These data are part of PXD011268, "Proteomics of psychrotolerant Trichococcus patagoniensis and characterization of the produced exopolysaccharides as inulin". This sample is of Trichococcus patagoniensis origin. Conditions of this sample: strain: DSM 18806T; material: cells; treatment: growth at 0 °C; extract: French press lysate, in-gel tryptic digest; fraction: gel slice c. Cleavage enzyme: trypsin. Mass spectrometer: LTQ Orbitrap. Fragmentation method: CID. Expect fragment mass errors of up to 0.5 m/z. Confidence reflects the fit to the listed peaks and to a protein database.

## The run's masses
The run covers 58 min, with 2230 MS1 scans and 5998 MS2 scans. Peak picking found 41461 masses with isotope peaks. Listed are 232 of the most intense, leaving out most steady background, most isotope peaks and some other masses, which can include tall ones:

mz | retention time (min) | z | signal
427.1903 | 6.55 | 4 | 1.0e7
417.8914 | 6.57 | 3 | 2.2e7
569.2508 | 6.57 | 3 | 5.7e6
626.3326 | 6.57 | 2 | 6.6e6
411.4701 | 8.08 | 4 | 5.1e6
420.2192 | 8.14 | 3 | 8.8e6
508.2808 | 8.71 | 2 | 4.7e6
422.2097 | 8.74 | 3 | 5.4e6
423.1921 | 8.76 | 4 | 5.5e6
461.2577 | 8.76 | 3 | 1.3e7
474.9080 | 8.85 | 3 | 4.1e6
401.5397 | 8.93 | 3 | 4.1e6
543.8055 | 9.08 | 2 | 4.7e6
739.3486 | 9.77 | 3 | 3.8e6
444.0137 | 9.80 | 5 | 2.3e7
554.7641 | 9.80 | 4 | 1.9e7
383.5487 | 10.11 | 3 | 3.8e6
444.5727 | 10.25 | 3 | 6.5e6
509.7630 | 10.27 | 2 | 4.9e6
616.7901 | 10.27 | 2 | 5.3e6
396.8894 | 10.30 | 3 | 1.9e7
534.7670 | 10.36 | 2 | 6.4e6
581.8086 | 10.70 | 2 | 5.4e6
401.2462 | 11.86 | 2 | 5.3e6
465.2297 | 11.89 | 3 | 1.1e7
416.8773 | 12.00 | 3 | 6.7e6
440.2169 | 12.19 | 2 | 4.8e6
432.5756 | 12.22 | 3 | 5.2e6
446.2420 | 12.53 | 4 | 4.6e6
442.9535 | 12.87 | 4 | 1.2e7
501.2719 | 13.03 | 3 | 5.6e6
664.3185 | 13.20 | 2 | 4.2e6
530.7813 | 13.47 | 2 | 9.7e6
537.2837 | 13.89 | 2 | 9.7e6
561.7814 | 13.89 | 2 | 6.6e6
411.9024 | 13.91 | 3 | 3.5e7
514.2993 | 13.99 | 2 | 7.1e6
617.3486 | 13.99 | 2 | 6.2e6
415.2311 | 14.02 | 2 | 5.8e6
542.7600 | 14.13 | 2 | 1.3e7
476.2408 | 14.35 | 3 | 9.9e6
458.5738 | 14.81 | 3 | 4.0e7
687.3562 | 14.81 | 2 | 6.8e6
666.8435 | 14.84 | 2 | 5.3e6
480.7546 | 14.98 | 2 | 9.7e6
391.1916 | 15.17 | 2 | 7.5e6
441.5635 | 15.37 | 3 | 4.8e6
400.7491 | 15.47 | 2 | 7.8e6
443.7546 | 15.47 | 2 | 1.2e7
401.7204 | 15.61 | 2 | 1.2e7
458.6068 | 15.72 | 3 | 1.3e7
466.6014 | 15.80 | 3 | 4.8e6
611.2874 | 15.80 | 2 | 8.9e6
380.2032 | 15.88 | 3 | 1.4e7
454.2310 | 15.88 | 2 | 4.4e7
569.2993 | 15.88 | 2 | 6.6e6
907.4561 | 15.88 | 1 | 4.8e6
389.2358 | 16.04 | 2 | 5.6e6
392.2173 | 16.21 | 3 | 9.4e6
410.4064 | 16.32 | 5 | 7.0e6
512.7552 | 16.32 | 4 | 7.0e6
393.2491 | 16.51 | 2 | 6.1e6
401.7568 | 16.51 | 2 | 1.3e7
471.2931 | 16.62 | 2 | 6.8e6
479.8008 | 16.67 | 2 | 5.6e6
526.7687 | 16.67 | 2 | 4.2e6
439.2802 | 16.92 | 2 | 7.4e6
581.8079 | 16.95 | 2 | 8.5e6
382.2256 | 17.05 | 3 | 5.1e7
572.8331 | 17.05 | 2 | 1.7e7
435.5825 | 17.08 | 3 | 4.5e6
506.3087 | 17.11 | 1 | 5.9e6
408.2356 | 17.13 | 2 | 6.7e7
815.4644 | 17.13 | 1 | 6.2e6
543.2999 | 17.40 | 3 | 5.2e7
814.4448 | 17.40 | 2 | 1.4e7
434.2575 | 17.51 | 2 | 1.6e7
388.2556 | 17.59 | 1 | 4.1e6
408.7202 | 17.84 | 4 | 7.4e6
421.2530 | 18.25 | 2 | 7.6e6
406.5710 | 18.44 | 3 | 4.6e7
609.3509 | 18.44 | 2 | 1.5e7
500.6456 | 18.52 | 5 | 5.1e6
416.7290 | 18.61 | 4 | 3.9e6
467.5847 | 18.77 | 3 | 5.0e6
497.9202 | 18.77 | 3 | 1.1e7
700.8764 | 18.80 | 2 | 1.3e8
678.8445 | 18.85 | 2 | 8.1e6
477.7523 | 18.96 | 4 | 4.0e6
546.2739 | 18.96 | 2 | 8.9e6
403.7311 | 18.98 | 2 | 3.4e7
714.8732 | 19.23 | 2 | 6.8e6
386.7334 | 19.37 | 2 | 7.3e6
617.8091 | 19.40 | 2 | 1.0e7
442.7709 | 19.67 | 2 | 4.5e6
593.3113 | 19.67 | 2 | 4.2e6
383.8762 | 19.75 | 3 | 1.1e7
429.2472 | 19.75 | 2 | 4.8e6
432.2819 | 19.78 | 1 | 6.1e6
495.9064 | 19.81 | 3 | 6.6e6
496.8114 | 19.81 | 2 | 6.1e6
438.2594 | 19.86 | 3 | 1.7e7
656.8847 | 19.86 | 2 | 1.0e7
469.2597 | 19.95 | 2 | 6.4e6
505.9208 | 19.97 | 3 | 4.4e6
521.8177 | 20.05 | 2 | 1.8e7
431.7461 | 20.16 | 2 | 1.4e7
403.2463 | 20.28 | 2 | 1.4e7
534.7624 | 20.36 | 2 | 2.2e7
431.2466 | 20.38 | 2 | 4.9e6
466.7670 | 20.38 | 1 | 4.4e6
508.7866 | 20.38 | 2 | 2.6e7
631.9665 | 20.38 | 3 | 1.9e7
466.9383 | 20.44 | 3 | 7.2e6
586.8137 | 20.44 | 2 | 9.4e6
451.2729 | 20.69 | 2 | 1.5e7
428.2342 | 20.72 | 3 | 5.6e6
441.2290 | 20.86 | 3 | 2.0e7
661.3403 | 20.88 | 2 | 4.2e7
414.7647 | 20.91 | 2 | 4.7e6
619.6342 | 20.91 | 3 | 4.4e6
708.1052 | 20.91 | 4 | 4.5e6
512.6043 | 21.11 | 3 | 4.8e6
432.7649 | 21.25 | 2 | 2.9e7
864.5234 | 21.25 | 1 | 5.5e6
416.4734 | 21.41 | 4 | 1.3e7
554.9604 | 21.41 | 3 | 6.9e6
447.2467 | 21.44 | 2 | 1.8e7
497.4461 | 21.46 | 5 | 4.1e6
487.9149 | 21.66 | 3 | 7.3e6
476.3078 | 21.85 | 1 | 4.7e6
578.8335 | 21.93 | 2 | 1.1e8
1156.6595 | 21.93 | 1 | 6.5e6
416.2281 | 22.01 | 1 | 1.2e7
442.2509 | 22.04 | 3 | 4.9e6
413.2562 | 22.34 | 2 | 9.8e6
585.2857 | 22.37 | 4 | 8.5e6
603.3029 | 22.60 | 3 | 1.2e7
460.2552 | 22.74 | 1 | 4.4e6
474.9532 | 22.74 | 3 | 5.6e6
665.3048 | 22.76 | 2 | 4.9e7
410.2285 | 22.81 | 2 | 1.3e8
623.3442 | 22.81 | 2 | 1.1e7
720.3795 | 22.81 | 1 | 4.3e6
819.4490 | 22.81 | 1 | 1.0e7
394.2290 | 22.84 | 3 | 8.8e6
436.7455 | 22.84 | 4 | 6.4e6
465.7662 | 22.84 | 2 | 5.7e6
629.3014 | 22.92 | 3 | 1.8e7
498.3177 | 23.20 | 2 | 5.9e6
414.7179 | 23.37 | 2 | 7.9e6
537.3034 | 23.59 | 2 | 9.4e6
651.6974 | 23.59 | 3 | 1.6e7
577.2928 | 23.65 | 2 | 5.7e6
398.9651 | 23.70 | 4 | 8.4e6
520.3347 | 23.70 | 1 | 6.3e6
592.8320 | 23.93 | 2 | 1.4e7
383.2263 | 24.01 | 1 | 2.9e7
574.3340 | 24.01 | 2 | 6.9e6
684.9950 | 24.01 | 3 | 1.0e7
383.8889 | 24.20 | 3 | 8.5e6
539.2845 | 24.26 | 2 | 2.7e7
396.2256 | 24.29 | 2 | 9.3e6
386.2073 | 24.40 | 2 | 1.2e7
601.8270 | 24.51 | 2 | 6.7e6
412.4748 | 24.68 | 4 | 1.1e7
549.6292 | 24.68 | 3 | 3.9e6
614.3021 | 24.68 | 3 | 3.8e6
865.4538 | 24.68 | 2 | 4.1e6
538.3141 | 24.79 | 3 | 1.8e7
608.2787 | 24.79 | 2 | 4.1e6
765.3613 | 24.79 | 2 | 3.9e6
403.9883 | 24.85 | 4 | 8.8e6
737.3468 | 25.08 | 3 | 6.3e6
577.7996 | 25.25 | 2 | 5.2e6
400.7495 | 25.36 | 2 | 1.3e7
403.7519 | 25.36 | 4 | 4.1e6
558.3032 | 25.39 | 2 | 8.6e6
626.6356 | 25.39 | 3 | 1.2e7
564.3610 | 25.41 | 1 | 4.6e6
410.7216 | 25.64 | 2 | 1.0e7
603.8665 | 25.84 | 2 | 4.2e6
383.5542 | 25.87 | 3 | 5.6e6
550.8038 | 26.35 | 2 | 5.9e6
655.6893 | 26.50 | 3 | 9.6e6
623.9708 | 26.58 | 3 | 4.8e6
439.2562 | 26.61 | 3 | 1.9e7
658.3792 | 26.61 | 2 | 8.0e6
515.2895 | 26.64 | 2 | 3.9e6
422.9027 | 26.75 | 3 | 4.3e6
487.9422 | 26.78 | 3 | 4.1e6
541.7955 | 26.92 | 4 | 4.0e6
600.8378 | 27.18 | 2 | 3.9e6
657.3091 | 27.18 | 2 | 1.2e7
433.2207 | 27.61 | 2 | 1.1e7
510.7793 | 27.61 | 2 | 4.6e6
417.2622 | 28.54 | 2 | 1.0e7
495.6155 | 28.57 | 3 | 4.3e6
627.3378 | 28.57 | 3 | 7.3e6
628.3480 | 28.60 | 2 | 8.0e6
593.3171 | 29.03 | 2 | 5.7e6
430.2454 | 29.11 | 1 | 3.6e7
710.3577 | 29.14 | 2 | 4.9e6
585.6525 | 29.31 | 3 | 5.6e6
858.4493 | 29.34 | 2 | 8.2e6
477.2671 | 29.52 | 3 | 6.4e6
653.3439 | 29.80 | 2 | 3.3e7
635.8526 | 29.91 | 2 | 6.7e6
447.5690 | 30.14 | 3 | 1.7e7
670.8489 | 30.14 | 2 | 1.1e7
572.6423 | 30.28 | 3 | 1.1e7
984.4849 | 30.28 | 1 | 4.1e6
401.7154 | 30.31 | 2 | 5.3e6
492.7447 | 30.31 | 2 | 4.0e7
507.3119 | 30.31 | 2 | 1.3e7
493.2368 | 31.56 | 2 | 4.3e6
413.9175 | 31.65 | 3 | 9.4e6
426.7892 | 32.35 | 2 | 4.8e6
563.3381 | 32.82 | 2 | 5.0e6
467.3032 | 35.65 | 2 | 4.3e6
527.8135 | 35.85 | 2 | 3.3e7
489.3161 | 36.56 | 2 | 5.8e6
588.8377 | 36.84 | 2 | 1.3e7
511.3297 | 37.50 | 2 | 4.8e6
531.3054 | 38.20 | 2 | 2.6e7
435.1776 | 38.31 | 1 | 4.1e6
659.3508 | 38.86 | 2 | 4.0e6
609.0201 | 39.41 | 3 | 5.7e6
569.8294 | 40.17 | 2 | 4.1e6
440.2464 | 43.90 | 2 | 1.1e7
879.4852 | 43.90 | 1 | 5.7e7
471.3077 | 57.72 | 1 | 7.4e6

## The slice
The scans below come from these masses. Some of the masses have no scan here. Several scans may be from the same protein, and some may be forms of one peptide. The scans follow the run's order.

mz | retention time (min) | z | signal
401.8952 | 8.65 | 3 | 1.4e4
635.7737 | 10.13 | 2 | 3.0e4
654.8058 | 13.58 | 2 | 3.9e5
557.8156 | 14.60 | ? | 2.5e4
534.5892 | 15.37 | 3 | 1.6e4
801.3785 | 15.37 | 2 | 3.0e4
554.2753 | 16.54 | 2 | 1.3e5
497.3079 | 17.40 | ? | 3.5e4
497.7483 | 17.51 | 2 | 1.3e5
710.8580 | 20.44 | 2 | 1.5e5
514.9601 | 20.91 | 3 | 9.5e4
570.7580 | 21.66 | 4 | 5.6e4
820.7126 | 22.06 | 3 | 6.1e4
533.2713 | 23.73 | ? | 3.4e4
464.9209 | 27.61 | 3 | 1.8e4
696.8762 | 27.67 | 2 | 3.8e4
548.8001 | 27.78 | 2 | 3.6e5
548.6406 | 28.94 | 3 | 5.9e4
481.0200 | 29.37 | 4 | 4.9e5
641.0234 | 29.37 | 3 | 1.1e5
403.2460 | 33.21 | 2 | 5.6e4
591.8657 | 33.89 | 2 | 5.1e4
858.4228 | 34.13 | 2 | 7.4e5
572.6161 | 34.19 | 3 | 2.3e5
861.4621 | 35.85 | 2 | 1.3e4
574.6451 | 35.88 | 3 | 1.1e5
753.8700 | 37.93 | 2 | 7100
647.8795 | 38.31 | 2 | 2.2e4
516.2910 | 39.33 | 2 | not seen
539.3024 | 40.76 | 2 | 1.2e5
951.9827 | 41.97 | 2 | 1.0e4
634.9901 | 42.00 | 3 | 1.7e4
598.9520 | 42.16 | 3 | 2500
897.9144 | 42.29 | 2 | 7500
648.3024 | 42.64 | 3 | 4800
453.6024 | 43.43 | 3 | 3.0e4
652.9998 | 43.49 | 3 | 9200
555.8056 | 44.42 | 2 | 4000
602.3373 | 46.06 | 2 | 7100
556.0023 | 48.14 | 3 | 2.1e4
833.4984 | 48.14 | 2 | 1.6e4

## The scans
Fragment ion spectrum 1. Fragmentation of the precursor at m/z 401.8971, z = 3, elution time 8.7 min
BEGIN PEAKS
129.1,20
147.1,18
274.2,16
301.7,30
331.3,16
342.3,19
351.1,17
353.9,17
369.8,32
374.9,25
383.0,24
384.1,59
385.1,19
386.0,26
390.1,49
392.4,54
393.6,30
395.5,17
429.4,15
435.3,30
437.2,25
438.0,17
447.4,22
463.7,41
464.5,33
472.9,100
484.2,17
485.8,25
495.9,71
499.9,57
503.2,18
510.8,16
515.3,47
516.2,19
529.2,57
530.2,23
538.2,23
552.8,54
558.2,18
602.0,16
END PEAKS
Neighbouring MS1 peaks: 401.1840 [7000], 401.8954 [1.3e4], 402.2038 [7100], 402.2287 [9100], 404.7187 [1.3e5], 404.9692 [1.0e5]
What each peak is: 147.1 = y1 +K, 331.3 = y3 +AI, 503.2 = y5 +GD, 351.1 = b6^2, 437.2 = b8^2 +GD, 472.9 = b9^2 +A, 529.2 = b10^2 +I, 129.1 = y1-18, 301.7 = y6^2 or b5^2
ID: STRKEVGDAIK [60%]
From: Fic family protein (C8U37_11369, A0A2T5IIM0), if the peptide is right

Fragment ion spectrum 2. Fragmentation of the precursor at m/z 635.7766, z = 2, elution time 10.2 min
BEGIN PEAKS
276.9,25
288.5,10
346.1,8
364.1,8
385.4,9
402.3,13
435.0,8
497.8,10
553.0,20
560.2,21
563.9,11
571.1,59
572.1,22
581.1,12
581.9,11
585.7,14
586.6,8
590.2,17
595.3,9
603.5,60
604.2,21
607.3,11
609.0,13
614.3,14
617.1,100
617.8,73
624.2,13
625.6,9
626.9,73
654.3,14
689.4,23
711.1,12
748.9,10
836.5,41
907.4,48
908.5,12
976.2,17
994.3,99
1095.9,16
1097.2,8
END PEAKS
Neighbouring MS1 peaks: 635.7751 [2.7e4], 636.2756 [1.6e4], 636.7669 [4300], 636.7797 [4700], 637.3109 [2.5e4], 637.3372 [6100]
What each peak is: 402.3 = y3 +NIR, 560.2 = y5 +GT, 689.4 = y6 +E, 836.5 = y7 +M[+15.9949], 907.4 = y8 +A, 994.3 = y9 +S, 497.8 = y9^2, 276.9 = b2 +M[+15.9949]E, 364.1 = b3 +S, 435.0 = b4 +A, 711.1 = b6 +M[+15.9949]E, 346.1 = b3-18, 626.9 = precursor-18^2, 908.5 = y8 isotope
ID: M[+15.9949]ESAM[+15.9949]EGTNIR [99%]
From: NADP-dependent 3-hydroxy acid dehydrogenase YdfG (C8U37_11238, A0A2T5IIW0)

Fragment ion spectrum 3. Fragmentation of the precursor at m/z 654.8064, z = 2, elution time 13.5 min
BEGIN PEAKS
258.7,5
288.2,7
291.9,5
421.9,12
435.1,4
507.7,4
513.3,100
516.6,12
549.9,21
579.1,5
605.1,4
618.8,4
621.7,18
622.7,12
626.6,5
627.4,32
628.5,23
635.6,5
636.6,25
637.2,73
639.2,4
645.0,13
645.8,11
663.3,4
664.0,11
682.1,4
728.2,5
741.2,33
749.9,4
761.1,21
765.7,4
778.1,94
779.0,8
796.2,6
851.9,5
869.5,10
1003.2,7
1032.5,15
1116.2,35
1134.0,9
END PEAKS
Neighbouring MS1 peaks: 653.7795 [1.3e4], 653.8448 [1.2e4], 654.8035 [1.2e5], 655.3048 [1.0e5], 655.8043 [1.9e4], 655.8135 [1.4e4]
What each peak is: 288.2 = y2 +LR, 513.3 = y4 +PQ, 627.4 = y5 +N, 741.2 = y6 +N, 869.5 = y7 +Q, 435.1 = y7^2, 1032.5 = y8 +Y, 516.6 = y8^2, 682.1 = b5, 796.2 = b6 +N
ID: EM[+15.9949]YQNNPQLR [99%]
From: 3'-5' exoribonuclease (C8U37_10135, A0A2T5IQV4)

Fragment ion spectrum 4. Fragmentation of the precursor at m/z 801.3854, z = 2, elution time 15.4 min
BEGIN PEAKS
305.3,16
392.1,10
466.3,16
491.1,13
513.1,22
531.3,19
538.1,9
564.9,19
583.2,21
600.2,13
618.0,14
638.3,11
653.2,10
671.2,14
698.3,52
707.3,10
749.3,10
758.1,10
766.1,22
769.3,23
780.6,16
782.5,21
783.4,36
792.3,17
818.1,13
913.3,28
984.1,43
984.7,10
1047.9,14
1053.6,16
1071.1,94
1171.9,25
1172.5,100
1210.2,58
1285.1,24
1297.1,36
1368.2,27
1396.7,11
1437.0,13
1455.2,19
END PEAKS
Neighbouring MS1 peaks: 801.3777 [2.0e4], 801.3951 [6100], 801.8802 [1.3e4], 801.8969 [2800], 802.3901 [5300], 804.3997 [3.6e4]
What each peak is: 392.1 = y4, 491.1 = y5 +V, 766.1 = y7 +QM[+15.9949], 913.3 = y8 +M[+15.9949], 984.1 = y9 +A, 1071.1 = y10 +S, 1172.5 = y11 +T, 707.3 = y13^2 +QI, 618.0 = b6, 1210.2 = b11, 1297.1 = b12 +S, 1368.2 = b13 +A, 1455.2 = b14 +S, 698.3 = y13-18^2, 513.1 = b5-18, 818.1 = b8-18, 792.3 = precursor-18^2
ID: TSQITSAM[+15.9949]QM[+15.9949]VSASK [99%]
From: ATP synthase gamma chain (atpG, A0A2T5IN58)

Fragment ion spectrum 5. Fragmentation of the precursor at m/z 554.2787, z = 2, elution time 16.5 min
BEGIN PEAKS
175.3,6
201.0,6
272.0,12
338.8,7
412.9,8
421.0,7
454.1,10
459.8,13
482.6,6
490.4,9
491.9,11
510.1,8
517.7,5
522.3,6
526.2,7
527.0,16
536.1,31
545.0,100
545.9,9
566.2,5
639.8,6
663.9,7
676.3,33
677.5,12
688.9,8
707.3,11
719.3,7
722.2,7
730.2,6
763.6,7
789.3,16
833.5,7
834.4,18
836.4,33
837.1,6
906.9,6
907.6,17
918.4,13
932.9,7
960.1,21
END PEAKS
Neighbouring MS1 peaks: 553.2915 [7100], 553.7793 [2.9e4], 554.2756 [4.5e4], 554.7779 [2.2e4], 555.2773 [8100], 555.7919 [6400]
What each peak is: 175.3 = y1 +R, 707.3 = y6, 836.4 = y7 +E, 907.6 = y8 +A, 454.1 = y8^2, 201.0 = b2 +AE, 272.0 = b3 +A, 834.4 = b8, 545.0 = precursor-18^2
ID: AEAEGYNVVR [98%]
From: LacI family transcriptional regulator (C8U37_12915, A0A2T5I961)

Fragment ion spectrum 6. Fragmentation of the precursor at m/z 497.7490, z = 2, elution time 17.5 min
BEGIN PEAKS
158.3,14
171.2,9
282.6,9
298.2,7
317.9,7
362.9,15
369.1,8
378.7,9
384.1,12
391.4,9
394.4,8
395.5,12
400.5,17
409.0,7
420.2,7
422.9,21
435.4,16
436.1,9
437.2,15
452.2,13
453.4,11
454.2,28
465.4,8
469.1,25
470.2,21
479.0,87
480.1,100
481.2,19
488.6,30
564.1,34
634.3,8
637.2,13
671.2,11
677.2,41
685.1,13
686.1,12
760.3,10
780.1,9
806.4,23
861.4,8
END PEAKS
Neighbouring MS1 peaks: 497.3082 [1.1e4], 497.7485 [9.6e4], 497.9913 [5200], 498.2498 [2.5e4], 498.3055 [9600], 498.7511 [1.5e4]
What each peak is: 435.4 = y3 +IM[+15.9949]R, 564.1 = y4 +E, 282.6 = y4^2, 677.2 = y5 +I, 806.4 = y6 +E, 454.2 = y7^2 +T, 317.9 = b3 +STE, 488.6 = precursor-18^2
ID: STEIEIM[+15.9949]R [99%]
From: Cell division protein FtsX (C8U37_106156, A0A2T5IMH6)

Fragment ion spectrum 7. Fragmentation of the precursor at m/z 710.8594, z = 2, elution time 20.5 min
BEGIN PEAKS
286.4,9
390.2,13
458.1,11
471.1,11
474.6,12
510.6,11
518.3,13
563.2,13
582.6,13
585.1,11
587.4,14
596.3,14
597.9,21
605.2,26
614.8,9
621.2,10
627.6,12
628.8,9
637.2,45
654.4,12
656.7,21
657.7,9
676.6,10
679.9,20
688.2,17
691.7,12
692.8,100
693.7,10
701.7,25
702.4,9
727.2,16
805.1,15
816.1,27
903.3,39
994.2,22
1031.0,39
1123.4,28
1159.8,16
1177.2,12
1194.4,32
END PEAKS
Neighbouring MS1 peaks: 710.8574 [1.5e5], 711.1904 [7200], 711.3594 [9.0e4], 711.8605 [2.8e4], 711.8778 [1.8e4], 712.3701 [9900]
What each peak is: 390.2 = y3 +QNE, 518.3 = y4 +K, 605.2 = y5 +S, 994.2 = y9, 1123.4 = y10 +E, 1194.4 = y11 +A, 597.9 = y11^2, 654.4 = y12^2 +L, 903.3 = b9, 637.2 = b12^2 +KQN, 727.2 = b7-18, 701.7 = precursor-18^2
ID: ILAENGFASKQNE [99%]
From: Virulence factor (C8U37_12015, A0A2T5ID88)

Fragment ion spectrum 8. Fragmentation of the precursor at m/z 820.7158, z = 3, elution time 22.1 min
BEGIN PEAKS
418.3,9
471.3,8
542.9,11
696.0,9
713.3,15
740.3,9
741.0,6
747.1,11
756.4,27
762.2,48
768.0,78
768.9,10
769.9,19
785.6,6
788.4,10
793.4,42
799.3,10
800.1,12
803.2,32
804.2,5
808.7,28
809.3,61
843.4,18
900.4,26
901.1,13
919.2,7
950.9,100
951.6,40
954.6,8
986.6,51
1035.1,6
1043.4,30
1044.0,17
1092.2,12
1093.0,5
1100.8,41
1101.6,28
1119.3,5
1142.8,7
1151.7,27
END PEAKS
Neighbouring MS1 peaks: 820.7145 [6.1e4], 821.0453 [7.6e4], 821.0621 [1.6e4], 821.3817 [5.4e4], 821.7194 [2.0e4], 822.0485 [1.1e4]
What each peak is: 418.3 = y6^2, 713.3 = y11^2, 769.9 = y12^2 +I, 843.4 = y13^2 +M[+15.9949], 900.4 = y14^2 +N, 950.9 = y15^2 +T, 986.6 = y16^2 +A, 1043.4 = y17^2 +N, 1100.8 = y18^2 +D, 1151.7 = y19^2 +T, 768.0 = y19^3, 1092.2 = y18-18^2, 471.3 = b5-18
ID: SATDNATNM[+15.9949]INDM[+15.9949]TIQYNRVR [99%]
From: ATP synthase gamma chain (atpG, A0A2T5IN58)

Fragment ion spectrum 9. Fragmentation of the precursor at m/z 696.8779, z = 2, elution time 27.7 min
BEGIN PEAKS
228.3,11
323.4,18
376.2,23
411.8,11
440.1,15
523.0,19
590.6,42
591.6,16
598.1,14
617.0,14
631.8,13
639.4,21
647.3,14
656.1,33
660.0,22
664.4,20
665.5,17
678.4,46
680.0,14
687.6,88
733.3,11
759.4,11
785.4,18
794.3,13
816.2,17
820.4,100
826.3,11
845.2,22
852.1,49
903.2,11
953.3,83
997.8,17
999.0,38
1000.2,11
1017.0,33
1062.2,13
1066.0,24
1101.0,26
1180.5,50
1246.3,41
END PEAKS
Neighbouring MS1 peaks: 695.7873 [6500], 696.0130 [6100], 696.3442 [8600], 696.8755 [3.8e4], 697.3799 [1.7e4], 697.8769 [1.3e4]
What each peak is: 376.2 = y3 +TQK, 852.1 = y7, 953.3 = y8 +T, 1180.5 = y10 +NL, 590.6 = y10^2, 647.3 = y11^2 +L, 440.1 = b4, 656.1 = b6 +TD, 1246.3 = b11, 523.0 = b5-18, 785.4 = b7-18, 687.6 = precursor-18^2
ID: VLNLTDM[+15.9949]TLTQK [99%]
From: Virulence factor (C8U37_12015, A0A2T5ID88)

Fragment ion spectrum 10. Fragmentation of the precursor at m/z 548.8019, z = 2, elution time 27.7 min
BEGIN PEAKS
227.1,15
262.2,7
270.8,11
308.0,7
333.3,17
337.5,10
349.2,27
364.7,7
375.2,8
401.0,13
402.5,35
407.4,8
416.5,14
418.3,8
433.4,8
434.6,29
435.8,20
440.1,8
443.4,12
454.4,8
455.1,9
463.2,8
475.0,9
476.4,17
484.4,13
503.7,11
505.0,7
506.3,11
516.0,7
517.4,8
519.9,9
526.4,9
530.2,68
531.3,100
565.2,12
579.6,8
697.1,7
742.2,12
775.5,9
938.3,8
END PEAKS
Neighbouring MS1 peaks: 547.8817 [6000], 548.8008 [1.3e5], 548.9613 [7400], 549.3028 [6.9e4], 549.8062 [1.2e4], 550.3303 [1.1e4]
What each peak is: 262.2 = y2 +DK, 349.2 = y3 +S, 775.5 = y7, 530.2 = b5-18, 407.4 = a4
ID: TGYLIISSDK [98%]
From: ATP synthase gamma chain (atpG, A0A2T5IN58)

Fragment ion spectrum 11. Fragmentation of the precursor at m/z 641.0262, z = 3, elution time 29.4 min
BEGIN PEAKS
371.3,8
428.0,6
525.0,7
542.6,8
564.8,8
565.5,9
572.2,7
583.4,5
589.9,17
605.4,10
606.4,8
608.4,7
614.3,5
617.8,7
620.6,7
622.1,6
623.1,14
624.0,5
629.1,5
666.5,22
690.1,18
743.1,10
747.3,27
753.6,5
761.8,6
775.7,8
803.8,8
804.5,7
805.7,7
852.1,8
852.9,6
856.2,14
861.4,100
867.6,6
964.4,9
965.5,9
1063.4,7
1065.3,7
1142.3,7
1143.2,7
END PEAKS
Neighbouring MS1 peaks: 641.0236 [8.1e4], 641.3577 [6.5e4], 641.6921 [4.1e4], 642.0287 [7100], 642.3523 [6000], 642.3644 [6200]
What each peak is: 666.5 = y6, 964.4 = y9 +GQI, 1065.3 = y10 +T, 589.9 = y11^2 +I, 690.1 = y13^2 +TV, 747.3 = y14^2 +D, 803.8 = y15^2 +I, 861.4 = y16^2 +D, 428.0 = b4, 743.1 = b7 +DTV, 856.2 = b8 +I, 1142.3 = b11 +TGQ, 775.7 = b15^2
ID: AKDIDTVITGQITGHPVR [99%]
From: Probable nitronate monooxygenase (C8U37_10977, A0A2T5IKH5)

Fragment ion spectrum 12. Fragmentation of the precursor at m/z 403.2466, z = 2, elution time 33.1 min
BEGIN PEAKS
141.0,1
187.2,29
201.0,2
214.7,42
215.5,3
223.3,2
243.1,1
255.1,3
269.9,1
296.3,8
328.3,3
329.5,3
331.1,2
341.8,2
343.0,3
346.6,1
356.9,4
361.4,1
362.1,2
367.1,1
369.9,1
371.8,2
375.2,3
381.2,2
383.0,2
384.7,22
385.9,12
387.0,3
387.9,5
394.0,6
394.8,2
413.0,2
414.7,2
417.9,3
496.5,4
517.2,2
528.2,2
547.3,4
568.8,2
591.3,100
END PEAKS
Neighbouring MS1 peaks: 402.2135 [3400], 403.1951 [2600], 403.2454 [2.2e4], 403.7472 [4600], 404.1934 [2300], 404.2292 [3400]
What each peak is: 591.3 = y5, 296.3 = y5^2, 187.2 = a2
ID: TIPFLSK [30%]
From: carbamoyl-phosphate synthase (glutamine-hydrolyzing) (C8U37_1349, A0A2T5I7R2), if the peptide is right

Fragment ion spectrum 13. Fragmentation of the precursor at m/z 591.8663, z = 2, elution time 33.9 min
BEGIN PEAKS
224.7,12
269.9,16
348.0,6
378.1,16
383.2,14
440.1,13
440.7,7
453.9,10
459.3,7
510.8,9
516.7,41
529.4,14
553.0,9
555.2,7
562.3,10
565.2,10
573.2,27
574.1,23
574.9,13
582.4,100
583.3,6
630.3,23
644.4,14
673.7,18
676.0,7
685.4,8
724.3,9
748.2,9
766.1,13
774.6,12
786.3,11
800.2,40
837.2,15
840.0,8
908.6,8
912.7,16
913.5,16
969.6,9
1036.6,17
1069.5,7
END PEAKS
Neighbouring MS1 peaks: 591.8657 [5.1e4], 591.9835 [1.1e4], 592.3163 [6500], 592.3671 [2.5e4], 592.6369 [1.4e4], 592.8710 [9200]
What each peak is: 459.3 = y4, 573.2 = y5 +N, 630.3 = y6 +G, 800.2 = y8 +GL, 913.5 = y9 +I, 1069.5 = y11 +GV, 269.9 = b3 +IGV, 383.2 = b4 +I, 440.1 = b5 +G, 724.3 = b8 +LGN, 908.6 = b10 +IA, 1036.6 = b11 +Q, 555.2 = y5-18, 582.4 = precursor-18^2
ID: IGVIGLGNIAQK [99%]
From: Virulence factor (C8U37_12015, A0A2T5ID88)

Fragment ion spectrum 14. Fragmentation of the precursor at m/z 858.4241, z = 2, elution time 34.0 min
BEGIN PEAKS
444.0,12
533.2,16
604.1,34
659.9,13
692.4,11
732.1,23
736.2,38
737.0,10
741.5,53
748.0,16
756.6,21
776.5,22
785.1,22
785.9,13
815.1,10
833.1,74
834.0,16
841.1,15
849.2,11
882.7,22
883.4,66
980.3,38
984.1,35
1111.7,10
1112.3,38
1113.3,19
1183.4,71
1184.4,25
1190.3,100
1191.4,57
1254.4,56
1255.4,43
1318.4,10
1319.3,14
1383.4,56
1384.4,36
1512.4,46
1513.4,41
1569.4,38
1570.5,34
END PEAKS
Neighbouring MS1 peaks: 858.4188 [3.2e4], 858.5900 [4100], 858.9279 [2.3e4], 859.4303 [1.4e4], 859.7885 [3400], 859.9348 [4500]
What each peak is: 533.2 = y5, 604.1 = y6 +A, 732.1 = y7 +Q, 833.1 = y8 +T, 980.3 = y9 +F, 1190.3 = y11 +PL, 1318.4 = y12 +K, 659.9 = y12^2, 741.5 = y13^2 +Y, 736.2 = b6, 883.4 = b7 +F, 984.1 = b8 +T, 1112.3 = b9 +Q, 1183.4 = b10 +A, 1254.4 = b11 +A, 1383.4 = b12 +E, 692.4 = b12^2, 1512.4 = b13 +E, 756.6 = b13^2, 1569.4 = b14 +G, 785.1 = b14^2, 444.0 = y4-18, 815.1 = y8-18 or y14^2, 849.2 = precursor-18^2, 737.0 = b6 isotope, 834.0 = y8 isotope, 1113.3 = b9 isotope, 1184.4 = b10 isotope, 1191.4 = y11 isotope, 1255.4 = b11 isotope, 1384.4 = b12 isotope, 1513.4 = b13 isotope, 1570.5 = b14 isotope
ID: SFYKPLFTQAAEEGQ [99%]
From: 3'-5' exoribonuclease (C8U37_10135, A0A2T5IQV4)

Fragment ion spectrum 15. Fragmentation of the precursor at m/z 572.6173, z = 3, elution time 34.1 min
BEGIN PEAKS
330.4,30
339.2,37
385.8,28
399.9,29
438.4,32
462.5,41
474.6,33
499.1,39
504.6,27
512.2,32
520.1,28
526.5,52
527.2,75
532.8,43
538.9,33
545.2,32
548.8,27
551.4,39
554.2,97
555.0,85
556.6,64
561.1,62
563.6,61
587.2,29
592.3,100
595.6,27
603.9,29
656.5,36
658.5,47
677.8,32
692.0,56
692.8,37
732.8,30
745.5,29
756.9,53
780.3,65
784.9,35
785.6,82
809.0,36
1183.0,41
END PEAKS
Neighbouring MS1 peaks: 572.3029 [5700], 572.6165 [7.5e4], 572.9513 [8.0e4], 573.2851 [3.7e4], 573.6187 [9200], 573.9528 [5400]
What each peak is: 462.5 = y4, 526.5 = b4, 592.3 = b10^2, 756.9 = b13^2 +AEE, 785.6 = b14^2 +G, 548.8 = b9-17^2, 587.2 = y6-17 or y11-18^2
ID: SFYKPLFTQAAEEGQ [99%]
From: 3'-5' exoribonuclease (C8U37_10135, A0A2T5IQV4)

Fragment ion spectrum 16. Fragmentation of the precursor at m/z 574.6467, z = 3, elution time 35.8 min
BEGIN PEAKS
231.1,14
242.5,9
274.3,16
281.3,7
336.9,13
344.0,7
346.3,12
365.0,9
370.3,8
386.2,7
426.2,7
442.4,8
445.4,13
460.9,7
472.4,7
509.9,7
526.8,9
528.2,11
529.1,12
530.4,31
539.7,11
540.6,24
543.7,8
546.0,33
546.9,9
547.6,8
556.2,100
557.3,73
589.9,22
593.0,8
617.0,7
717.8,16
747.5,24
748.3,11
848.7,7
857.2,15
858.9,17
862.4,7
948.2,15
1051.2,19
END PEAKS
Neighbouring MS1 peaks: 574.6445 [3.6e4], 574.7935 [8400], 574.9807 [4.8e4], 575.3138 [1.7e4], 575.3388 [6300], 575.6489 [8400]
What each peak is: 274.3 = y2 +VR, 589.9 = y11^2, 747.5 = y14^2 +DTV, 344.0 = b3 +DID, 472.4 = b9^2, 529.1 = b10^2 +I, 530.4 = y15-18^3, 445.4 = b4 or y8-18^2
ID: DIDTVITGQITGHPVR [90%]
From: Probable nitronate monooxygenase (C8U37_10977, A0A2T5IKH5)

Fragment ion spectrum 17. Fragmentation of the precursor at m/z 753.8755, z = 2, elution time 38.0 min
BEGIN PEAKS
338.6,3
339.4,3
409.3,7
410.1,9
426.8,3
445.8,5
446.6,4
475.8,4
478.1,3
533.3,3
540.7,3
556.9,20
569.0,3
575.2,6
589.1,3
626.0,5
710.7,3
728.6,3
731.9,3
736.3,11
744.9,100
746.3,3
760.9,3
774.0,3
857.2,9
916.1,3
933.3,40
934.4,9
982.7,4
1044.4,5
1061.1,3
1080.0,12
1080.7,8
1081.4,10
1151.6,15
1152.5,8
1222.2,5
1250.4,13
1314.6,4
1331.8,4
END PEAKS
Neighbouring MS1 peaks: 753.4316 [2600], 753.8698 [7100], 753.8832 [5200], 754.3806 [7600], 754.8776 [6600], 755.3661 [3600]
What each peak is: 575.2 = y5, 933.3 = y8 +GDW, 540.7 = y9^2 +F, 1151.6 = y10 +A, 1250.4 = y11 +V, 626.0 = y11^2, 746.3 = b7, 410.1 = b4-17, 1044.4 = b9-17, 1314.6 = b12-18, 744.9 = precursor-18^2, 934.4 = y8 isotope, 1152.5 = y10 isotope
ID: QQVAFGDWEGTLR [99%]
From: Virulence factor (C8U37_12015, A0A2T5ID88)

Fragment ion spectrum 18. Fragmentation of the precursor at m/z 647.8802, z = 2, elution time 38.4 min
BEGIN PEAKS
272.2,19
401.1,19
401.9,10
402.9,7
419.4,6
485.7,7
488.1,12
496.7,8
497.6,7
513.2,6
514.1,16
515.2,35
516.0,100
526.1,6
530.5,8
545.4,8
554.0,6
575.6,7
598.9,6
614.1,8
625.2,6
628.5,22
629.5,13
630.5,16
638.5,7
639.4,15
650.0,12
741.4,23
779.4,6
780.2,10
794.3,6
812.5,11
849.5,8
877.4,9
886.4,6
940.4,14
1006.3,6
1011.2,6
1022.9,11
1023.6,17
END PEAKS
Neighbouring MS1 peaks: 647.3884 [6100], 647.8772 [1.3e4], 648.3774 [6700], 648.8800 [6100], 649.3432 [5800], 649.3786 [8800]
What each peak is: 272.2 = y2 +PR, 401.1 = y3 +E, 515.2 = y4 +N, 628.5 = y5 +L, 741.4 = y6 +L, 812.5 = y7 +A, 940.4 = y8 +Q, 1023.6 = b10, 794.3 = y7-18, 877.4 = b9-17
ID: LGIAQALLNEPR [99%]
From: ABC-2 type transport system ATP-binding protein (C8U37_11432, A0A2T5IHG8)

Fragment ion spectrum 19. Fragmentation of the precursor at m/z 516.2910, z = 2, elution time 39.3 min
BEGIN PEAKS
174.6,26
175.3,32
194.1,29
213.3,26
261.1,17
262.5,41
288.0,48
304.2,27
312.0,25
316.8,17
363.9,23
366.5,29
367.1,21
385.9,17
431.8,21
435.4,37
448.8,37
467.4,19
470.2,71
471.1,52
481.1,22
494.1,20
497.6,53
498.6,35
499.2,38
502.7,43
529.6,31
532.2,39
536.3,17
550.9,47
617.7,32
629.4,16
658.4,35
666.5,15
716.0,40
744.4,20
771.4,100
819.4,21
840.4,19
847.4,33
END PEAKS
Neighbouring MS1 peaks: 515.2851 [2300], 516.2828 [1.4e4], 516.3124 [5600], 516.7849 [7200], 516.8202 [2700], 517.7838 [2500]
What each peak is: 175.3 = y1 +R, 288.0 = y2 +L, 658.4 = y5 +VRD, 771.4 = y6 +L, 261.1 = b2 +EM, 629.4 = b5 +LVR, 744.4 = b6 +D, 840.4 = b7-17
ID: EMLVRDLR [60%]
From: LacI family transcriptional regulator (C8U37_12915, A0A2T5I961), if the peptide is right

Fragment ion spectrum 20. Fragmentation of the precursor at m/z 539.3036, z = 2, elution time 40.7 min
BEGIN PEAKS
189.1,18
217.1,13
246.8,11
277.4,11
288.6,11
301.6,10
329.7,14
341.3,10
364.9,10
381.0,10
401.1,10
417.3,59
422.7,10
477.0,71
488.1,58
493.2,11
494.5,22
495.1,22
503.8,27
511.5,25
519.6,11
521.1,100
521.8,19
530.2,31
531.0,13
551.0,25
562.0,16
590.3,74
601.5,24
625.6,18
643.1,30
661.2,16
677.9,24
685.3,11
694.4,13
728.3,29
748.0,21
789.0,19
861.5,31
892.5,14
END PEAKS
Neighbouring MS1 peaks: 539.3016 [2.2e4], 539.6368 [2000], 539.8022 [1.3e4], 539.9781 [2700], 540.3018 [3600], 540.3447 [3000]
What each peak is: 417.3 = y3 +ELR, 488.1 = y4 +A, 601.5 = y5 +L, 861.5 = y7 +LF, 217.1 = b2 +SE, 477.0 = b4 +LF, 590.3 = b5 +L, 661.2 = b6 +A, 643.1 = b6-18, 189.1 = a2, 530.2 = precursor-18^2
ID: SELFLAELR [99%]
From: LacI family transcriptional regulator (C8U37_12915, A0A2T5I961)

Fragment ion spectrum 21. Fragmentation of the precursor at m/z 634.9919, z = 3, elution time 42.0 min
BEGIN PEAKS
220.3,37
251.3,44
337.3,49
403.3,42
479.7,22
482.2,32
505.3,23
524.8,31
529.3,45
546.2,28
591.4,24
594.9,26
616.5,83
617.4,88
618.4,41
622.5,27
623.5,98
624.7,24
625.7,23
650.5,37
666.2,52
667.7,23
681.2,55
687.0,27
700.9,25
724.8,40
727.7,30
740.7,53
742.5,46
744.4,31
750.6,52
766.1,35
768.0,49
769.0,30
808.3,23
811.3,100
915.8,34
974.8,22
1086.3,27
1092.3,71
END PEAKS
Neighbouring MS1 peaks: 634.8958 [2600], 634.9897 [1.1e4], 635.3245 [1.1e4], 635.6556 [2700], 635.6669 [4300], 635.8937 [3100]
What each peak is: 403.3 = y4, 811.3 = y8, 529.3 = y10^2 +FV, 622.5 = y12^2 +VS, 666.2 = y13^2 +S, 1092.3 = b10, 750.6 = b14^2, 808.3 = b16^2 +GG
ID: [+42.0106]-SEEANSVSFVPVIVGGNR [90%]
From: D-aspartate ligase (C8U37_101106, A0A2T5IR18)

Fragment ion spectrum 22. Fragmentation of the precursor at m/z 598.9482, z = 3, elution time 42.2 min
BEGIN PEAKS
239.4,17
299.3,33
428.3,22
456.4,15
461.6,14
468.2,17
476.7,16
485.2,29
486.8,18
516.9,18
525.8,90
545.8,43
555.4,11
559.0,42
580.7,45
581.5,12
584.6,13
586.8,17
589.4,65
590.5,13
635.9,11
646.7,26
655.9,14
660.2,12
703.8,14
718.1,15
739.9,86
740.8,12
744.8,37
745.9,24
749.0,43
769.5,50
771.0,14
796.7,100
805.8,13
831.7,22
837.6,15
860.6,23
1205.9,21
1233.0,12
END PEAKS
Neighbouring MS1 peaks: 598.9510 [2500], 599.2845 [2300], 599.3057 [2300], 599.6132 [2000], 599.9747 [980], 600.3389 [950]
What each peak is: 589.4 = y5, 525.8 = y9^2, 655.9 = y11^2 +LF, 749.0 = y12^2 +W, 805.8 = y13^2 +I, 299.3 = b3 +NAI, 485.2 = b4 +W, 860.6 = b7 +LFD, 516.9 = y9-18^2, 739.9 = y12-18^2, 796.7 = y13-18^2, 468.2 = y8^2 or b4-17, 590.5 = y5 isotope
ID: NAIWLFDC[+57.0215]GEGTQQR [99%]
From: Ribonuclease Z (rnz, A0A2T5IKC1)

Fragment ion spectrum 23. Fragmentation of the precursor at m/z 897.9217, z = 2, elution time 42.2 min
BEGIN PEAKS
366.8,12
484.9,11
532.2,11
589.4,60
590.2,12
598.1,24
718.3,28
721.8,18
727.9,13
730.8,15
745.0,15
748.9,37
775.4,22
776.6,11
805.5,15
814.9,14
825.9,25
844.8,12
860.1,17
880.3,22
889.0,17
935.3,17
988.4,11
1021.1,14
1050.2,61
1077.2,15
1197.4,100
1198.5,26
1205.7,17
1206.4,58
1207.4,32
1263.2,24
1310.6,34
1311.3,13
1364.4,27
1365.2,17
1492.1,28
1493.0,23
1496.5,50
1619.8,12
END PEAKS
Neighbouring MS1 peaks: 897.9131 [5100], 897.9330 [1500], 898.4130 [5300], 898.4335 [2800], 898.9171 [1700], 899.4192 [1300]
Same neutral mass as scan 22, in a different charge state and at about the same time. Recurring here: scan 22's b7, y5, y12^2 and y13^2.
What each peak is: 532.2 = y4, 589.4 = y5 +G, 718.3 = y6 +E, 775.4 = y7 +G, 935.3 = y8 +C[+57.0215], 1050.2 = y9 +D, 1197.4 = y10 +F, 1310.6 = y11 +L, 1496.5 = y12 +W, 748.9 = y12^2, 805.5 = y13^2 +I, 598.1 = b5, 860.1 = b7 +FD, 1077.2 = b9 +C[+57.0215]G, 1206.4 = b10 +E, 1364.4 = b12 +GT, 889.0 = precursor-18^2, 590.2 = y5 isotope, 1198.5 = y10 isotope, 1207.4 = b10 isotope, 1365.2 = b12 isotope
ID: NAIWLFDC[+57.0215]GEGTQQR [99%]
From: Ribonuclease Z (rnz, A0A2T5IKC1)

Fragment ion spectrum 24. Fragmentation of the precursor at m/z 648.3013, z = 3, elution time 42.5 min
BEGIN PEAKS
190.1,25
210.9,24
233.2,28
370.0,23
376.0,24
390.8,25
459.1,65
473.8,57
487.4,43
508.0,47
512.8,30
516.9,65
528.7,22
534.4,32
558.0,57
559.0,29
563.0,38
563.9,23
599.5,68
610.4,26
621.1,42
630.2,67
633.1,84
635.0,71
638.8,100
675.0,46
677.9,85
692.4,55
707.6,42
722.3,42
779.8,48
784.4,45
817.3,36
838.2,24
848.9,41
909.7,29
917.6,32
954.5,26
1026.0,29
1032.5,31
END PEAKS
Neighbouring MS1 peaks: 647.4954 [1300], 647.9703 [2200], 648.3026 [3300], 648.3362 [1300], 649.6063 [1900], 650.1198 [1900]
What each peak is: nothing assigned
ID: no reliable match

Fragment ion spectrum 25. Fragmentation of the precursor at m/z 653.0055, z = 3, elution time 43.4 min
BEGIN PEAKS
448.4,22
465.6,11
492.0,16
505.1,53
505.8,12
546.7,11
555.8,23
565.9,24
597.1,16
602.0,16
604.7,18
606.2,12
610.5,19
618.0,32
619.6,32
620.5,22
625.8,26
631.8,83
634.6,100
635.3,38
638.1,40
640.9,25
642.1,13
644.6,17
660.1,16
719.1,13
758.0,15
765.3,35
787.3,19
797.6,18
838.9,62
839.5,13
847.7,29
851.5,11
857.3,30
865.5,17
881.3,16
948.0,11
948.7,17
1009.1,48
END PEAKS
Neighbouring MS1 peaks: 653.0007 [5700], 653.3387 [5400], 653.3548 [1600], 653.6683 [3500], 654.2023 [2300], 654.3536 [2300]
What each peak is: 505.1 = y4, 618.0 = y5 +I, 765.3 = y6 +F, 555.8 = y9^2 +TPF, 619.6 = y10^2 +K, 797.6 = y13^2 +QNI, 492.0 = b4, 606.2 = b5 +N, 719.1 = b6 +I, 597.1 = b10^2, 857.3 = b14^2, 465.6 = b8-18^2
ID: M[+15.9949]DTQNIKTPFFIFNPK [99%]
From: Triosephosphate isomerase (C8U37_11143, A0A2T5IJF8)

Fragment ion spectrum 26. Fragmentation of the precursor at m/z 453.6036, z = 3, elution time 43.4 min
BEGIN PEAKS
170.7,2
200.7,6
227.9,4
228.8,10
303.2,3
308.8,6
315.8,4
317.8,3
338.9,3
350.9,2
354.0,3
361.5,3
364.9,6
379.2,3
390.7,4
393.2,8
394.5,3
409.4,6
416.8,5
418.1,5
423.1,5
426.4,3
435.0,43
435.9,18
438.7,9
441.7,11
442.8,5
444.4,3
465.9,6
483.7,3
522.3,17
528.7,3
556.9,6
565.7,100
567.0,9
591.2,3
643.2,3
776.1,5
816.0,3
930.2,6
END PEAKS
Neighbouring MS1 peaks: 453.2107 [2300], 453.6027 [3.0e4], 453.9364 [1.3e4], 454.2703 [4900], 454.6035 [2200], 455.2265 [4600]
What each peak is: 930.2 = y9, 522.3 = y10^2 +I, 565.7 = y11^2 +S, 228.8 = b2 +DL, 315.8 = b3 +S, 393.2 = b8^2
ID: DLSIGDLASLVKK [90%]
From: GDP-L-fucose synthase (fcl, A0A2T5IQ35)

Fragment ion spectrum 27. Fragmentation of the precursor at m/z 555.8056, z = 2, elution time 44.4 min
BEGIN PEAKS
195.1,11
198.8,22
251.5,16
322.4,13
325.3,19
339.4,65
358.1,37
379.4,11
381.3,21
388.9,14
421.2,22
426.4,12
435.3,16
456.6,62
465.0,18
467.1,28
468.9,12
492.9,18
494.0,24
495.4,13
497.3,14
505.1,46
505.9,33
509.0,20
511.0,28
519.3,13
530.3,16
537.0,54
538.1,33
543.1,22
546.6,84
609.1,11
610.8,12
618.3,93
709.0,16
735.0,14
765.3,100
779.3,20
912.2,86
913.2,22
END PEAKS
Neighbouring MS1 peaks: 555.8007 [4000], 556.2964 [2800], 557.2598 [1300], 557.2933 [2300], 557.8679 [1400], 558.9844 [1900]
Relative to scan 25, this peptide measures about 846.40 Da lighter. Shared peaks include scan 25's y4, y5 and y6.
What each peak is: 358.1 = y3 +NPK, 505.1 = y4 +F, 618.3 = y5 +I, 765.3 = y6 +F, 912.2 = y7 +F, 456.6 = y7^2, 198.8 = b2 +TP, 492.9 = b4 +FF, 546.6 = precursor-18^2, 913.2 = y7 isotope
ID: TPFFIFNPK [99%]
From: Triosephosphate isomerase (C8U37_11143, A0A2T5IJF8)

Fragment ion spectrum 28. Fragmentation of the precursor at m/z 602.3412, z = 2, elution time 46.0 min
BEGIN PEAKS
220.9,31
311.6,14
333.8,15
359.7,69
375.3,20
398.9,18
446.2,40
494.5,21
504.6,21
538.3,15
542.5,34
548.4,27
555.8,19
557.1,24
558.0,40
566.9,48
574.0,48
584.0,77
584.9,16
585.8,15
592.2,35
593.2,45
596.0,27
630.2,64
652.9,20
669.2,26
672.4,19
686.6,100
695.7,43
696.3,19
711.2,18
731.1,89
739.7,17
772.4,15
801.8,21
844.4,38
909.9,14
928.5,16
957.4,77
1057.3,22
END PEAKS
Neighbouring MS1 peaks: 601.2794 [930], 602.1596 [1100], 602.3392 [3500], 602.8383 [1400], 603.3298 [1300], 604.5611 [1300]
What each peak is: 446.2 = y4, 630.2 = y6 +IA, 731.1 = y7 +T, 844.4 = y8 +L, 957.4 = y9 +I, 574.0 = b5, 928.5 = b9, 1057.3 = b10 +E, 669.2 = b6-18, 593.2 = precursor-18^2
ID: MDILTIAGLEK [99%]
From: ABC-2 type transport system ATP-binding protein (C8U37_11432, A0A2T5IHG8)

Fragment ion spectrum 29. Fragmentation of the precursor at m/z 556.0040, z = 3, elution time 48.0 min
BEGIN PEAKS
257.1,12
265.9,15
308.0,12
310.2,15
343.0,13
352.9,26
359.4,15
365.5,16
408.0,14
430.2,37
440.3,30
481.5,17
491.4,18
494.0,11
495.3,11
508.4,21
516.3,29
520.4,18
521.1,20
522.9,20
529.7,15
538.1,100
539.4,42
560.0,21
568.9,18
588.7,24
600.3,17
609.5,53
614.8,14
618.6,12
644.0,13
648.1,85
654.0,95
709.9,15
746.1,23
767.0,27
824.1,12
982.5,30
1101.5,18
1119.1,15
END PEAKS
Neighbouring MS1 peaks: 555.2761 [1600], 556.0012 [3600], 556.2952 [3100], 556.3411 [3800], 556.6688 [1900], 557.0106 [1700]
What each peak is: 359.4 = y3 +LAR, 430.2 = y4 +A, 982.5 = y10, 648.1 = y13^2 +TVI, 539.4 = y11-18^2, 481.5 = b10-18^2
ID: EAGITVIPVVASVALAR [90%]
From: Probable nitronate monooxygenase (C8U37_10977, A0A2T5IKH5)

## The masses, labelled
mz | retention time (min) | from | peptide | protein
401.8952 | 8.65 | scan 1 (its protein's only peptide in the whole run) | STRKEVGDAIK (uncertain) | Fic family protein (A0A2T5IIM0), if the peptide is right (rests on one peptide)
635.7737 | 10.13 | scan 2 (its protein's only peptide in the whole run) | M[+15.9949]ESAM[+15.9949]EGTNIR | NADP-dependent 3-hydroxy acid dehydrogenase YdfG (A0A2T5IIW0) (rests on one peptide)
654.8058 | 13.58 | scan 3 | EM[+15.9949]YQNNPQLR | 3'-5' exoribonuclease (A0A2T5IQV4)
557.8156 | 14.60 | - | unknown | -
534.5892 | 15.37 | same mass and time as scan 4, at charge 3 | TSQITSAM[+15.9949]QM[+15.9949]VSASK | atpG
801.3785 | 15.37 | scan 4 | TSQITSAM[+15.9949]QM[+15.9949]VSASK | atpG
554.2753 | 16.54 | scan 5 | AEAEGYNVVR | LacI family transcriptional regulator (A0A2T5I961)
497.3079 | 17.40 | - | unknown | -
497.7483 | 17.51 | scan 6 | STEIEIM[+15.9949]R | Cell division protein FtsX (A0A2T5IMH6)
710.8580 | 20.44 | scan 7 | ILAENGFASKQNE | Virulence factor (A0A2T5ID88)
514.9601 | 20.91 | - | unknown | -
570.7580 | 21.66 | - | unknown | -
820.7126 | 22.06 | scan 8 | SATDNATNM[+15.9949]INDM[+15.9949]TIQYNRVR | atpG
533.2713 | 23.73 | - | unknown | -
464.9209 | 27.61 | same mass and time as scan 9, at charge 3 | VLNLTDM[+15.9949]TLTQK | Virulence factor (A0A2T5ID88)
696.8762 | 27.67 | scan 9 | VLNLTDM[+15.9949]TLTQK | Virulence factor (A0A2T5ID88)
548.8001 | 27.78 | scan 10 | TGYLIISSDK | atpG
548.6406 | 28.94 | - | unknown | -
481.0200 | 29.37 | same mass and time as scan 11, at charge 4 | AKDIDTVITGQITGHPVR | Probable nitronate monooxygenase (A0A2T5IKH5)
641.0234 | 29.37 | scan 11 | AKDIDTVITGQITGHPVR | Probable nitronate monooxygenase (A0A2T5IKH5)
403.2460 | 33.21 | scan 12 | TIPFLSK (only a guess) | carbamoyl-phosphate synthase (glutamine-hydrolyzing) (A0A2T5I7R2), if the peptide is right
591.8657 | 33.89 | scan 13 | IGVIGLGNIAQK | Virulence factor (A0A2T5ID88)
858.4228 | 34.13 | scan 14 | SFYKPLFTQAAEEGQ | 3'-5' exoribonuclease (A0A2T5IQV4)
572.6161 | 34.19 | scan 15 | SFYKPLFTQAAEEGQ | 3'-5' exoribonuclease (A0A2T5IQV4)
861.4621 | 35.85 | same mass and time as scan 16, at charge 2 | DIDTVITGQITGHPVR | Probable nitronate monooxygenase (A0A2T5IKH5)
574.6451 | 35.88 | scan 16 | DIDTVITGQITGHPVR | Probable nitronate monooxygenase (A0A2T5IKH5)
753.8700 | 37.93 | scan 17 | QQVAFGDWEGTLR | Virulence factor (A0A2T5ID88)
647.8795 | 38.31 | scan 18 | LGIAQALLNEPR | ABC-2 type transport system ATP-binding protein (A0A2T5IHG8)
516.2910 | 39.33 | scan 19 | EMLVRDLR (uncertain) | LacI family transcriptional regulator (A0A2T5I961), if the peptide is right
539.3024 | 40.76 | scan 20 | SELFLAELR | LacI family transcriptional regulator (A0A2T5I961)
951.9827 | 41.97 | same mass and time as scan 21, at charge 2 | [+42.0106]-SEEANSVSFVPVIVGGNR | D-aspartate ligase (A0A2T5IR18)
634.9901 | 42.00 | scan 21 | [+42.0106]-SEEANSVSFVPVIVGGNR | D-aspartate ligase (A0A2T5IR18)
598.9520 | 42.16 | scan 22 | NAIWLFDC[+57.0215]GEGTQQR | rnz
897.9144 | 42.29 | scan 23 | NAIWLFDC[+57.0215]GEGTQQR | rnz
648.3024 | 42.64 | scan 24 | unknown | -
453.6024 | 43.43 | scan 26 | DLSIGDLASLVKK | fcl
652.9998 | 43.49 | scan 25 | M[+15.9949]DTQNIKTPFFIFNPK | Triosephosphate isomerase (A0A2T5IJF8)
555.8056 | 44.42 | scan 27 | TPFFIFNPK | Triosephosphate isomerase (A0A2T5IJF8)
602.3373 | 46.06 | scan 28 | MDILTIAGLEK | ABC-2 type transport system ATP-binding protein (A0A2T5IHG8)
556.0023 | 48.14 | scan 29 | EAGITVIPVVASVALAR | Probable nitronate monooxygenase (A0A2T5IKH5)
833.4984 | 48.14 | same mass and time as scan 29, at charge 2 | EAGITVIPVVASVALAR | Probable nitronate monooxygenase (A0A2T5IKH5)

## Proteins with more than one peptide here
- Scans 3, 14 and 15: 2 peptides of 3'-5' exoribonuclease (C8U37_10135, A0A2T5IQV4). These scans cover residues 74-83 and 308-322 of its 322 residues.
- Scans 4, 8 and 10: 3 peptides of ATP synthase gamma chain (atpG, A0A2T5IN58). These scans cover residues 18-32, 93-102 and 266-286 of its 306 residues.
- Scans 5 and 20: 2 peptides of LacI family transcriptional regulator (C8U37_12915, A0A2T5I961). These scans cover residues 87-96 and 192-200 of its 328 residues. Scan 19 may belong here too.
- Scans 7, 9, 13 and 17: 4 peptides of Virulence factor (C8U37_12015, A0A2T5ID88). These scans cover residues 4-15, 231-242, 246-258 and 295-307 of its 307 residues.
- Scans 11, 16 and 29: 3 peptides of Probable nitronate monooxygenase (C8U37_10977, A0A2T5IKH5). These scans cover residues 108-124 and 213-230 of its 319 residues.
- Scans 18 and 28: 2 peptides of ABC-2 type transport system ATP-binding protein (C8U37_11432, A0A2T5IHG8). These scans cover residues 1-11 and 142-153 of its 305 residues.
- Scans 25 and 27: 2 peptides of Triosephosphate isomerase (C8U37_11143, A0A2T5IJF8). These scans cover residues 1-16 of its 235 residues.